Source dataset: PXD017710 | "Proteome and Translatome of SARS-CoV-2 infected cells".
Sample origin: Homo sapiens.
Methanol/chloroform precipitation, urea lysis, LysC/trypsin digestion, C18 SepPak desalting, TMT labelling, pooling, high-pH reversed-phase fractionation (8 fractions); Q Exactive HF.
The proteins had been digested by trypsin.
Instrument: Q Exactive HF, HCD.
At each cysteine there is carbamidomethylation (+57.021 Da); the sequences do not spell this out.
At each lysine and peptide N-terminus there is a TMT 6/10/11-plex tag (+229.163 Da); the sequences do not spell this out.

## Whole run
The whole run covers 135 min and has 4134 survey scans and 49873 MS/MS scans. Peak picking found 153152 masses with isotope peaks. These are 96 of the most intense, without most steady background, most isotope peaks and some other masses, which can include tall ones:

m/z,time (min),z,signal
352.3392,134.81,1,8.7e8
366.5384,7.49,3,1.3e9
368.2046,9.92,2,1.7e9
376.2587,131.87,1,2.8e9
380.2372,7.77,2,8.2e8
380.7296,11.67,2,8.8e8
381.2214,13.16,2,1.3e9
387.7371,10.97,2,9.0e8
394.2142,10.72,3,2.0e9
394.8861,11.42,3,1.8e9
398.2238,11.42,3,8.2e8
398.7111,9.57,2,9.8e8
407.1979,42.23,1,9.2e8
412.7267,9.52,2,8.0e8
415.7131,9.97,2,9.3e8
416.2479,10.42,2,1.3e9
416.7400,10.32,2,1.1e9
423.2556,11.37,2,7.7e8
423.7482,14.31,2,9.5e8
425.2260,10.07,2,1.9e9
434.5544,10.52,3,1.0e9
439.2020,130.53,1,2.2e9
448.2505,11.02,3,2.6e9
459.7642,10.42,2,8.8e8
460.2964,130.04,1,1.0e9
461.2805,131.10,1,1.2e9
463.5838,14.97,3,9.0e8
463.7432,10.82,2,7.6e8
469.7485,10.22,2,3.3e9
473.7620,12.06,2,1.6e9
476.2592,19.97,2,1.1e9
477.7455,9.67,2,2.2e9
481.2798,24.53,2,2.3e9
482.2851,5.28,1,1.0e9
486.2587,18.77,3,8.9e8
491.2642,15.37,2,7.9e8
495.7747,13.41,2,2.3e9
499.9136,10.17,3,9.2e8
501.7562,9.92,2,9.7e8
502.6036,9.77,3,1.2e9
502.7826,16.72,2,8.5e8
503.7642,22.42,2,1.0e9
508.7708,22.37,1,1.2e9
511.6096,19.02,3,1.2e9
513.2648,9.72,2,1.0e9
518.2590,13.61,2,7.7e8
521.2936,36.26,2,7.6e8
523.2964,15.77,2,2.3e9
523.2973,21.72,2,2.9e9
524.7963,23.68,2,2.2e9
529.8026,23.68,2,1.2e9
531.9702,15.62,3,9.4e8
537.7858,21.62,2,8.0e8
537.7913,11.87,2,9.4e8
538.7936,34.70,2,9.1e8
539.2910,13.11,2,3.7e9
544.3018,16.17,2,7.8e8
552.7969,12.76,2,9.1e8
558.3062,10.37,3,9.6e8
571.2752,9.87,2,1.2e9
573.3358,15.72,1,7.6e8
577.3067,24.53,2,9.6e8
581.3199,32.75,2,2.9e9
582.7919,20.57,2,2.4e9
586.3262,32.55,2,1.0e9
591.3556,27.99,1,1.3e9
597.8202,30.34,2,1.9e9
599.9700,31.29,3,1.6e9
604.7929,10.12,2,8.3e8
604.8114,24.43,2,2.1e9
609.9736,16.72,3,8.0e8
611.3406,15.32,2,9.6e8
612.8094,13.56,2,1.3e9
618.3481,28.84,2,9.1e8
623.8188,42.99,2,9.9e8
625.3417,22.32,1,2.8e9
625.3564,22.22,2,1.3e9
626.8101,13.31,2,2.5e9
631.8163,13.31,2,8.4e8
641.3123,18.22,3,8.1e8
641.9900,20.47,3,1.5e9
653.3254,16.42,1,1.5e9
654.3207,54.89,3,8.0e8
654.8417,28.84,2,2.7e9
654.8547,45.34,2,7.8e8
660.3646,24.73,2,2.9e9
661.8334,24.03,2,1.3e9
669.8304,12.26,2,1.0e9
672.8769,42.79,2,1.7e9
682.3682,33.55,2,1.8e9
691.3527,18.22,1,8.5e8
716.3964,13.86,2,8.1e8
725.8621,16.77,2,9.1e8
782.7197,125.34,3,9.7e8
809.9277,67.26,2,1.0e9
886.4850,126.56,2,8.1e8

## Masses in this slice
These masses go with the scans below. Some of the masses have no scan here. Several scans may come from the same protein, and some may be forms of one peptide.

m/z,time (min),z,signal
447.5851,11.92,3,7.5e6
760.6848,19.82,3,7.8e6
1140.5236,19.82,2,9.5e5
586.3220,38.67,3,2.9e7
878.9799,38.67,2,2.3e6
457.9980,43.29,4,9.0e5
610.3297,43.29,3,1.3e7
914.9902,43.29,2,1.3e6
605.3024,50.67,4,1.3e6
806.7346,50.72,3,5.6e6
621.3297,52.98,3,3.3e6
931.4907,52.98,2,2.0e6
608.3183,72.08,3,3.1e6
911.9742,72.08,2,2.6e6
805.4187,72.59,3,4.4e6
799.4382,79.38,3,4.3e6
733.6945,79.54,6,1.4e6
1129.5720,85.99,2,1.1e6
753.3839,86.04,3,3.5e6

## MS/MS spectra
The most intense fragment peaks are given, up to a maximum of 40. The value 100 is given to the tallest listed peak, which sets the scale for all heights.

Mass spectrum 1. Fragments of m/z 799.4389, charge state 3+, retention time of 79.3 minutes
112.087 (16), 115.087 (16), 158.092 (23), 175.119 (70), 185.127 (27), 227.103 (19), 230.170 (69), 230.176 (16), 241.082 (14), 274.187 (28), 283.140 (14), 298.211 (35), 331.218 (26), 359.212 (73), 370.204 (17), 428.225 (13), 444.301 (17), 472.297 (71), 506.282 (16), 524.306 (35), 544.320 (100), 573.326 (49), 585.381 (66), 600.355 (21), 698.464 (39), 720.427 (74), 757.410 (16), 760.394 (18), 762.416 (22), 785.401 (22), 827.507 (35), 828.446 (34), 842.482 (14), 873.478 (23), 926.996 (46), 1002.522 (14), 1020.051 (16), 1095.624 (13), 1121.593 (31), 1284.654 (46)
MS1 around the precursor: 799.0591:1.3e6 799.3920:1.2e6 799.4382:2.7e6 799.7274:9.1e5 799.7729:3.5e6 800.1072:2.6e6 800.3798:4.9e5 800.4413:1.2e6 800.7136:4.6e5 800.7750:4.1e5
Marked peaks: y1 175.119, y2 274.187, y5 544.320, y7 760.394, y8 873.478, y9 1002.522, y12 1284.654, y14^2 785.401, b1 359.212, b2 472.297, b3 585.381, b4 698.464, b5 827.507, b11^2 762.416, b14^2 926.996, y1-NH3 158.092, y4-NH3 428.225, b7-NH3 1095.624, a1 331.218, a2 444.301, int(PGQ) 283.140, immonium R-NH3 112.087, intact tag 230.170
Call: EIIIEERPGQELTDVNGVR, probability 0.99
Protein: Methylthioribose-1-phosphate isomerase (MRI1, Q9BV20)

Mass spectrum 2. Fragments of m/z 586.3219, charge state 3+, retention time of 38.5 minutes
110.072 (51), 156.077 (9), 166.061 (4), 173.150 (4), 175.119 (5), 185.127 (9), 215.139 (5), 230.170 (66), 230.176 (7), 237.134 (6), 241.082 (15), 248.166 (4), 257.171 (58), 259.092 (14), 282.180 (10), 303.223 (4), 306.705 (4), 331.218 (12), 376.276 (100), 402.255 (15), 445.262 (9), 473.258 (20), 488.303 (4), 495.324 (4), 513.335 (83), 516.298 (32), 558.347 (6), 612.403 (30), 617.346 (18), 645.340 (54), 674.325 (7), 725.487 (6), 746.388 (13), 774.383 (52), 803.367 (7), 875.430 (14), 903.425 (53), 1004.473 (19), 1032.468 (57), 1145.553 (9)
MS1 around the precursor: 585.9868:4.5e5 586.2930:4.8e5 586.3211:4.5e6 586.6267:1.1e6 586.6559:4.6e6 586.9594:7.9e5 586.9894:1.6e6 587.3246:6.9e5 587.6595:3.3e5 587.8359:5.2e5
Marked peaks: y1 376.276, y2 513.335, y2^2 257.171, y3 612.403, y3^2 306.705, y4 725.487, b1 331.218, b2 402.255, b3 516.298, b4 645.340, b5 774.383, b6 903.425, b7 1032.468, b8 1145.553, y2-H2O 495.324, a1 303.223, a3 488.303, a4 617.346, a5 746.388, a6 875.430, a7 1004.473, int(VH) 237.134, int(EE-H2O) 241.082, int(EE) 259.092, immonium H 110.072, intact tag 230.170
Call: TANEEEEIVHK, probability 0.99
Protein: Protein-lysine N-trimethyltransferase SMYD5 (SMYD5, Q6GMV2)

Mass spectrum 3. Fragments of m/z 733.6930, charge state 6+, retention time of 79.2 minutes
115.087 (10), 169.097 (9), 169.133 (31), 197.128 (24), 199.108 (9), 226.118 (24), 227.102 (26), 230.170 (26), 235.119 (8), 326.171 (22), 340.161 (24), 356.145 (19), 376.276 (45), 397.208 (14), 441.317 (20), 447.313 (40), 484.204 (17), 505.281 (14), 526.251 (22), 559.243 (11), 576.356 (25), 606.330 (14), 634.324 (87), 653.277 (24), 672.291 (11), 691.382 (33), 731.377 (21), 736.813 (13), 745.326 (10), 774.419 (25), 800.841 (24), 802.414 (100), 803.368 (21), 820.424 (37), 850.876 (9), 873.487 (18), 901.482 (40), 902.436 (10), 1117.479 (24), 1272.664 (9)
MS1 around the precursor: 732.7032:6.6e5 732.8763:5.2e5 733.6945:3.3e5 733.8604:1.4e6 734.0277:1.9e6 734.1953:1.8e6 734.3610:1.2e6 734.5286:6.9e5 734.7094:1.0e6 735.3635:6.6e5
Marked peaks: y1 376.276, y2 447.313, y3 576.356, y4 691.382, y5 820.424, y9 1272.664, b3 505.281, b4 634.324, b5 731.377, b6 802.414, b7 901.482, a4 606.330, a6 774.419, a7 873.487, int(PA) 169.097, int(VP-CO) 169.133, int(VP) 197.128, int(EP-CO) 199.108, int(PQ) 226.118, int(EP) 227.102, int(PH) 235.119, int(PVE) 326.171, int(PQN) 340.161, int(PEE) 356.145, int(EPAV) 397.208, int(PEEQ) 484.204, int(PVEAE) 526.251, int(PPEEAE) 653.277, intact tag 230.170
Call: STSEPAVPPEEAEPHTEPEEQVPVEAEPQNIEDEAK, probability 0.90
Protein: Aspartyl/asparaginyl beta-hydroxylase (ASPH, Q12797)

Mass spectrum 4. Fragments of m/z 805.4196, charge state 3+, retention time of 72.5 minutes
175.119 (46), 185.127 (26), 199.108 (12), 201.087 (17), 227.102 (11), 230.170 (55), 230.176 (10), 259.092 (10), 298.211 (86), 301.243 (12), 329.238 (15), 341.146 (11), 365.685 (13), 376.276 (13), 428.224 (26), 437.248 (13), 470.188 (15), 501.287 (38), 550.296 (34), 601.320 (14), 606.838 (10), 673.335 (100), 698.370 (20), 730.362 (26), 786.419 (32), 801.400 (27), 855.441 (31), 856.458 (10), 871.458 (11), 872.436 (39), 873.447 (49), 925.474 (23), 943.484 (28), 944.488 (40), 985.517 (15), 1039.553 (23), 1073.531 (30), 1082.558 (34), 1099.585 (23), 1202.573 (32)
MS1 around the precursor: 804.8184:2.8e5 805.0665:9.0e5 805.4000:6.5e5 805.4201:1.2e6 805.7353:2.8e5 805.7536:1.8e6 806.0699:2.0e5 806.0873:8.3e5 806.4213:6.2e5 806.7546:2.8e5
Marked peaks: y1 175.119, y7^2 437.248, y9 1099.585, y9^2 550.296, y10^2 606.838, y15^2 871.458, b1 329.238, b3 501.287, b5 673.335, b6 786.419, b7 873.447, b8 944.488, b9 1073.531, b10 1202.573, y7-NH3 856.458, y9-NH3 1082.558, b7-H2O 855.441, a1 301.243, int(PE-CO) 199.108, int(AE) 201.087, int(PE) 227.102, int(EE) 259.092, int(PEN) 341.146, int(PENE) 470.188, intact tag 230.170
Call: VGDGDLSAEEIPENEVSLRR, probability 0.99
Protein: Ribosomal RNA processing protein 1 homolog B (RRP1B, Q14684)

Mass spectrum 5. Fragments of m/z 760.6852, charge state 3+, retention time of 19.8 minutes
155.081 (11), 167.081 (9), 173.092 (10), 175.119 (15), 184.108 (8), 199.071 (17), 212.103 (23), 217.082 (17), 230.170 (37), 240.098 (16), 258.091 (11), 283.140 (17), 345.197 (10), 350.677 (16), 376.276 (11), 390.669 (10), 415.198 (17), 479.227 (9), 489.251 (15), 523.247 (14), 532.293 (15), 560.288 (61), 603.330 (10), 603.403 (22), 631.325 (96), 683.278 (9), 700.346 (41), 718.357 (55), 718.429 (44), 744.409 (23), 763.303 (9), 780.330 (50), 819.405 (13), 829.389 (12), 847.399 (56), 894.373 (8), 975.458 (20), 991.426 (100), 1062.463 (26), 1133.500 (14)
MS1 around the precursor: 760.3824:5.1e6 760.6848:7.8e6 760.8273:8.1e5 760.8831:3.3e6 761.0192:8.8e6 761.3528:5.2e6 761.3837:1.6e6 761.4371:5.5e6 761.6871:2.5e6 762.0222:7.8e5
Marked peaks: y1 175.119, y5 523.247, y6 683.278, y7 780.330, y7^2 390.669, y8 894.373, y9 991.426, y10 1062.463, y11 1133.500, b1 345.197, b3 489.251, b4 560.288, b5 631.325, b6 718.357, b7 847.399, b8 975.458, y7-NH3 763.303, b6-H2O 700.346, b7-H2O 829.389, a4 532.293, a5 603.330, a7 819.405, int(AT-H2O) 155.081, int(AT) 173.092, int(PN-CO) 184.108, int(SE-H2O) 199.071, int(PN) 212.103, int(SE) 217.082, int(PC) 258.091, int(APN) 283.140, intact tag 230.170
Call: DSGAASEQATAAPNPCSSSSR, probability 0.99
Protein: Lipase maturation factor 2 (LMF2, Q9BU23)

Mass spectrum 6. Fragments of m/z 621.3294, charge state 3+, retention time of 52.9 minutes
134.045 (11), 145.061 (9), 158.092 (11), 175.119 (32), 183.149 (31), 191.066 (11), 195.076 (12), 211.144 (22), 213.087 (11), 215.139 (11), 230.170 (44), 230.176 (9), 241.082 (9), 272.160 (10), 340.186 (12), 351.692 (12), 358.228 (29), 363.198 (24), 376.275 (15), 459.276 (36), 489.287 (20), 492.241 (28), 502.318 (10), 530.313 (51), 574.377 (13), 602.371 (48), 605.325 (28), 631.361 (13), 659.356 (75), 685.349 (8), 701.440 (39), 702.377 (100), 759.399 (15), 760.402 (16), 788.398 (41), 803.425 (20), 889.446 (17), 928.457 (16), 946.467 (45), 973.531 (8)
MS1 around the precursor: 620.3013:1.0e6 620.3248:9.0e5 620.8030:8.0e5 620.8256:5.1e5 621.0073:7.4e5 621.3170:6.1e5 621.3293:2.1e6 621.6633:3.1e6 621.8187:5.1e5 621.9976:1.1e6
Marked peaks: y1 175.119, y3 363.198, y4 492.241, y5 605.325, y6 702.377, y6^2 351.692, y7 803.425, y9 973.531, b1 358.228, b2 459.276, b3 530.313, b4 659.356, b5 788.398, b6 889.446, b7 946.467, y1-NH3 158.092, y6-NH3 685.349, b7-H2O 928.457, a3 502.318, a4 631.361, a5 760.402, int(PL-CO) 183.149, int(PL) 211.144, int(LT) 215.139, int(TGL) 272.160, int(PLE) 340.186, intact tag 230.170
Call: QTAEETGLTPLETSR, probability 0.99
Protein: Cell division cycle protein 16 homolog (CDC16, Q13042)

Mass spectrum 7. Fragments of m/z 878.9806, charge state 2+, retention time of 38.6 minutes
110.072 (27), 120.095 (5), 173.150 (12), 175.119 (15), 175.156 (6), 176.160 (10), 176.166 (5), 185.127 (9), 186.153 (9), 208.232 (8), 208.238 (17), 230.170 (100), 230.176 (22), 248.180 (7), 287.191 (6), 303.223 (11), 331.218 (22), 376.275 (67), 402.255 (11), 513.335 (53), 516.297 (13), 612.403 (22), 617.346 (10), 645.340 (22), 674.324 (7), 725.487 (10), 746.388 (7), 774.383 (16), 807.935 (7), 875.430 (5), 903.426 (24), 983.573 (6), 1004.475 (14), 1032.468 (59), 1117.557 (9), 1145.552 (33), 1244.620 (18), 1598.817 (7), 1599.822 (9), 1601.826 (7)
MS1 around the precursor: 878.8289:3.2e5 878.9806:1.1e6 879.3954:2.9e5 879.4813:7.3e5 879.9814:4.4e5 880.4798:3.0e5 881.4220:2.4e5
Same neutral mass as scan 2, in a different charge state and at about the same time. Shared peaks include scan 2's b5, b6, b7, b8, y1, y2, y3 and y4.
Marked peaks: y1 376.275, y2 513.335, y3 612.403, y4 725.487, y6 983.573, b1 331.218, b2 402.255, b3 516.297, b4 645.340, b5 774.383, b6 903.426, b7 1032.468, b8 1145.552, b9 1244.620, a1 303.223, a4 617.346, a5 746.388, a6 875.430, a7 1004.475, a8 1117.557, immonium H 110.072, intact tag 230.170
Call: TANEEEEIVHK, probability 0.99
Protein: Protein-lysine N-trimethyltransferase SMYD5 (SMYD5, Q6GMV2)

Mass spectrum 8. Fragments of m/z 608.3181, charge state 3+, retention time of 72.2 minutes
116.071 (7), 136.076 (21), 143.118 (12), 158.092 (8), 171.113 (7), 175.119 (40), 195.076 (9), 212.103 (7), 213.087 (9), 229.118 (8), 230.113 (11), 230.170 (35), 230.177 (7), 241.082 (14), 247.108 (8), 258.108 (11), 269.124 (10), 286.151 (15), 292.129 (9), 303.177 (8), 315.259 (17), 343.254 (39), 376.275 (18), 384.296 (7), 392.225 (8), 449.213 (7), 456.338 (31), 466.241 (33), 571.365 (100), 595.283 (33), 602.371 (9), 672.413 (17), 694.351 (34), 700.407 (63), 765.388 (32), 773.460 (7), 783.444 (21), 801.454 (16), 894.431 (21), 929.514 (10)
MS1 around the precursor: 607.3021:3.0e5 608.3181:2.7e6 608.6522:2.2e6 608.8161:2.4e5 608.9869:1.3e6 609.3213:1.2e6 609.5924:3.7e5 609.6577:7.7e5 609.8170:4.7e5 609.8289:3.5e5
Marked peaks: y1 175.119, y2 303.177, y3 466.241, y4 595.283, y5 694.351, y6 765.388, y7 894.431, b1 343.254, b2 456.338, b3 571.365, b4 700.407, b5 801.454, b6 929.514, y1-NH3 158.092, y2-NH3 286.151, y3-NH3 449.213, b5-H2O 783.444, a1 315.259, a4 672.413, a5 773.460, int(AV-CO) 143.118, int(AV) 171.113, int(TQ-H2O) 212.103, int(LD) 229.118, int(TQ) 230.113, int(QE) 258.108, int(YQ) 292.129, immonium Y 136.076, intact tag 230.170
Call: ILDETQEAVEYQR, probability 0.99
Protein: Charged multivesicular body protein 6 (CHMP6, Q96FZ7)

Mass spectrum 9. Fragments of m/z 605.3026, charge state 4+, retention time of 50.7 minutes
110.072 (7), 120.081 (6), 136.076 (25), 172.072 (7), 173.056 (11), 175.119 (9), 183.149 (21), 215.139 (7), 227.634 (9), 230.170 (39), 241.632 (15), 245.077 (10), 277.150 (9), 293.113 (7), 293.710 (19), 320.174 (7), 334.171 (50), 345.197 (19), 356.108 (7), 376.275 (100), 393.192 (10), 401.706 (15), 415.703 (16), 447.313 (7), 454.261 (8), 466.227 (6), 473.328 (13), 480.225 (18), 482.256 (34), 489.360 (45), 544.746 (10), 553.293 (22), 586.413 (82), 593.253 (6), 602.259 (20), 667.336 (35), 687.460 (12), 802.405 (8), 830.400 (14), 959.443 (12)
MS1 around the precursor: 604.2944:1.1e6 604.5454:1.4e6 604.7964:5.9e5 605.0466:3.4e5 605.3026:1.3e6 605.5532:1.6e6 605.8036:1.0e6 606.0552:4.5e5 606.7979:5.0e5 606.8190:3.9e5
Marked peaks: y1 376.275, y2 489.360, y3 586.413, y3^2 293.710, y4 687.460, b1 345.197, b2 482.256, b2^2 241.632, b3 553.293, b3^2 277.150, b4 667.336, b4^2 334.171, b5 830.400, b5^2 415.703, b6 959.443, b6^2 480.225, b7^2 544.746, b8^2 602.259, b8-H2O^2 593.253, a2 454.261, a5 802.405, int(NG) 172.072, int(GD) 173.056, int(IT) 215.139, int(ED) 245.077, int(YE) 293.113, immonium H 110.072, immonium Y 136.076, intact tag 230.170
Call: DHANYEEDENGDITPIK, probability 0.99
Protein: M-phase phosphoprotein 6 (MPHOSPH6, Q99547)

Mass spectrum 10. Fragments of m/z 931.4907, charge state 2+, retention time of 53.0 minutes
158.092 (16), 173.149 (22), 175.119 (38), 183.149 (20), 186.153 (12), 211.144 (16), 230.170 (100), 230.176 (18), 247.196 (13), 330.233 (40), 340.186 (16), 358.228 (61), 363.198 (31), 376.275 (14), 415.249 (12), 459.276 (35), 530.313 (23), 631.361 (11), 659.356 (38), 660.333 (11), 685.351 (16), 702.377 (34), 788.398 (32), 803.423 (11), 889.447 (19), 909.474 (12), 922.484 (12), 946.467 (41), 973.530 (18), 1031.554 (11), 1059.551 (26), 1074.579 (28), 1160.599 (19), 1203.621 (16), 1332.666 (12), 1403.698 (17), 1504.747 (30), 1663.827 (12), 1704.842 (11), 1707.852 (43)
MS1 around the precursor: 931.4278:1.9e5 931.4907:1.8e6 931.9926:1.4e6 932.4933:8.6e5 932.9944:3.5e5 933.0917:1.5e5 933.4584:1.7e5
Same neutral mass as scan 6, in a different charge state and at about the same time. Recurring here: that scan's b5, b6, b7, y1, y3, y6, y7 and y9.
Marked peaks: y1 175.119, y3 363.198, y6 702.377, y7 803.423, y9 973.530, y10 1074.579, y11 1203.621, y12 1332.666, y13 1403.698, y14 1504.747, b1 358.228, b2 459.276, b3 530.313, b4 659.356, b5 788.398, b6 889.447, b7 946.467, b8 1059.551, b9 1160.599, y1-NH3 158.092, y6-NH3 685.351, a1 330.233, a4 631.361, a8 1031.554, precursor-H2O^2 922.484, int(PL-CO) 183.149, int(PL) 211.144, int(PLE) 340.186, intact tag 230.170
Call: QTAEETGLTPLETSR, probability 0.99
Protein: Cell division cycle protein 16 homolog (CDC16, Q13042)

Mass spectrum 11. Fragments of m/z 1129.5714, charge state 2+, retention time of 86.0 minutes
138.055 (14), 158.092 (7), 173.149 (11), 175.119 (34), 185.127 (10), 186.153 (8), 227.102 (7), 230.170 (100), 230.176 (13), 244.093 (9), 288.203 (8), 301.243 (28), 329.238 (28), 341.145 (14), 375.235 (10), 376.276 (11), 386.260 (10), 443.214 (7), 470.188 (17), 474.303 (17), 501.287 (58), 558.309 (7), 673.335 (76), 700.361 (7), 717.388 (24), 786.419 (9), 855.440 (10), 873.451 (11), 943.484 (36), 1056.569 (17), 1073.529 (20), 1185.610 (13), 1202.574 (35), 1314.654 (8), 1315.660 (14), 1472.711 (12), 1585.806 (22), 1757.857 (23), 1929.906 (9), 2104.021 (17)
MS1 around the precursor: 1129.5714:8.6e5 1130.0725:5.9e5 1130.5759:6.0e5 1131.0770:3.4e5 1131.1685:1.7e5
Against scan 4, this peptide measures about 156.11 Da lighter. The peaks in common include scan 4's b1, b3, b5, b6, b7, b9, b10 and y1. Shifted by that mass: that scan's y9 to 943.484 (y8 here).
Marked peaks: y1 175.119, y2 288.203, y3 375.235, y4 474.303, y6 717.388, y8 943.484, y9 1056.569, y10 1185.610, y11 1314.654, y13 1472.711, y14 1585.806, y16 1757.857, y18 1929.906, b1 329.238, b2 386.260, b3 501.287, b4 558.309, b5 673.335, b6 786.419, b7 873.451, b9 1073.529, b10 1202.574, b11 1315.660, y1-NH3 158.092, y6-NH3 700.361, b7-H2O 855.440, a1 301.243, int(PE) 227.102, int(EN) 244.093, int(PEN) 341.145, int(AEEI) 443.214, int(PENE) 470.188, intact tag 230.170
Call: VGDGDLSAEEIPENEVSLR, probability 0.99
Protein: Ribosomal RNA processing protein 1 homolog B (RRP1B, Q14684)

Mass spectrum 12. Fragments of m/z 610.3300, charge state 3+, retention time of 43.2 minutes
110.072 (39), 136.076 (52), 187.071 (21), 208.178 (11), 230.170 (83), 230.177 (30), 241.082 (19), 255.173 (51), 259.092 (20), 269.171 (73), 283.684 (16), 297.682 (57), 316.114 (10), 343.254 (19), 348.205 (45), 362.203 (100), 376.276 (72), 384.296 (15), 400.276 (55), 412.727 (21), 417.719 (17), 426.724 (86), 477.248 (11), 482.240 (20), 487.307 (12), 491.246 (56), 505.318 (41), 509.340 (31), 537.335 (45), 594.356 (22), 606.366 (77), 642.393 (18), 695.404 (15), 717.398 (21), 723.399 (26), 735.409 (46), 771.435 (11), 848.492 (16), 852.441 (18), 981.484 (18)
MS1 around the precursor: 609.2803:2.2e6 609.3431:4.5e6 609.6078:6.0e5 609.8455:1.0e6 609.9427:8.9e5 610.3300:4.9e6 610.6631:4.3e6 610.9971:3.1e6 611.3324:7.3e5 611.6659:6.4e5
Marked peaks: y1 376.276, y2 505.318, y3 606.366, y4 735.409, y5 848.492, b1 343.254, b2 400.276, b3 537.335, b3^2 269.171, b4 594.356, b4^2 297.682, b5 723.399, b5^2 362.203, b6 852.441, b6^2 426.724, b7 981.484, b7^2 491.246, y2-H2O 487.307, y4-H2O 717.398, b6-H2O^2 417.719, b7-H2O^2 482.240, a3 509.340, a5 695.404, int(GE) 187.071, int(EE-H2O) 241.082, int(EE) 259.092, int(GEE) 316.114, immonium H 110.072, intact tag 230.170
Call: LGHGEEELETEK, probability 0.99
Protein: RNA helicase aquarius (AQR, O60306)

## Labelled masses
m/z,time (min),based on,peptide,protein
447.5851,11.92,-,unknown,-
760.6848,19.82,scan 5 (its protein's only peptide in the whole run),DSGAASEQATAAPNPCSSSSR,LMF2 (rests on one peptide)
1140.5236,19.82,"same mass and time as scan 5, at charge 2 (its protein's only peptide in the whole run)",DSGAASEQATAAPNPCSSSSR,LMF2 (rests on one peptide)
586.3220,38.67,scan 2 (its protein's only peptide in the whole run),TANEEEEIVHK,SMYD5 (rests on one peptide)
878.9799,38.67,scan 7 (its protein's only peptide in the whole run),TANEEEEIVHK,SMYD5 (rests on one peptide)
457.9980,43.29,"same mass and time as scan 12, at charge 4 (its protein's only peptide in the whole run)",LGHGEEELETEK,AQR (rests on one peptide)
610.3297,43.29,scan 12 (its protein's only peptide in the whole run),LGHGEEELETEK,AQR (rests on one peptide)
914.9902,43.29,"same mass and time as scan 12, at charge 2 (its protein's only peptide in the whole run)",LGHGEEELETEK,AQR (rests on one peptide)
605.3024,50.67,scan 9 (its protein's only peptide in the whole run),DHANYEEDENGDITPIK,MPHOSPH6 (rests on one peptide)
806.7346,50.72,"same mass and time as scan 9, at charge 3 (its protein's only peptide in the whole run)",DHANYEEDENGDITPIK,MPHOSPH6 (rests on one peptide)
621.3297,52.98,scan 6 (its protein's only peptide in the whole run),QTAEETGLTPLETSR,CDC16 (rests on one peptide)
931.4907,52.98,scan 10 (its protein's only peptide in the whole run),QTAEETGLTPLETSR,CDC16 (rests on one peptide)
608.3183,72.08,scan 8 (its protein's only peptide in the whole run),ILDETQEAVEYQR,CHMP6 (rests on one peptide)
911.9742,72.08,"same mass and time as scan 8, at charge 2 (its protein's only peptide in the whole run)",ILDETQEAVEYQR,CHMP6 (rests on one peptide)
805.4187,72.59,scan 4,VGDGDLSAEEIPENEVSLRR,RRP1B
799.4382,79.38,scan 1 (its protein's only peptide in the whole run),EIIIEERPGQELTDVNGVR,MRI1 (rests on one peptide)
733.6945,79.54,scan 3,STSEPAVPPEEAEPHTEPEEQVPVEAEPQNIEDEAK,ASPH
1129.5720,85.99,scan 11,VGDGDLSAEEIPENEVSLR,RRP1B
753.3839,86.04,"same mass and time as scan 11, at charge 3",VGDGDLSAEEIPENEVSLR,RRP1B

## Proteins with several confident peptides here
- Scans 4 and 11: 2 peptides of Ribosomal RNA processing protein 1 homolog B (RRP1B, Q14684). These scans cover residues 239-258 of its 758 residues.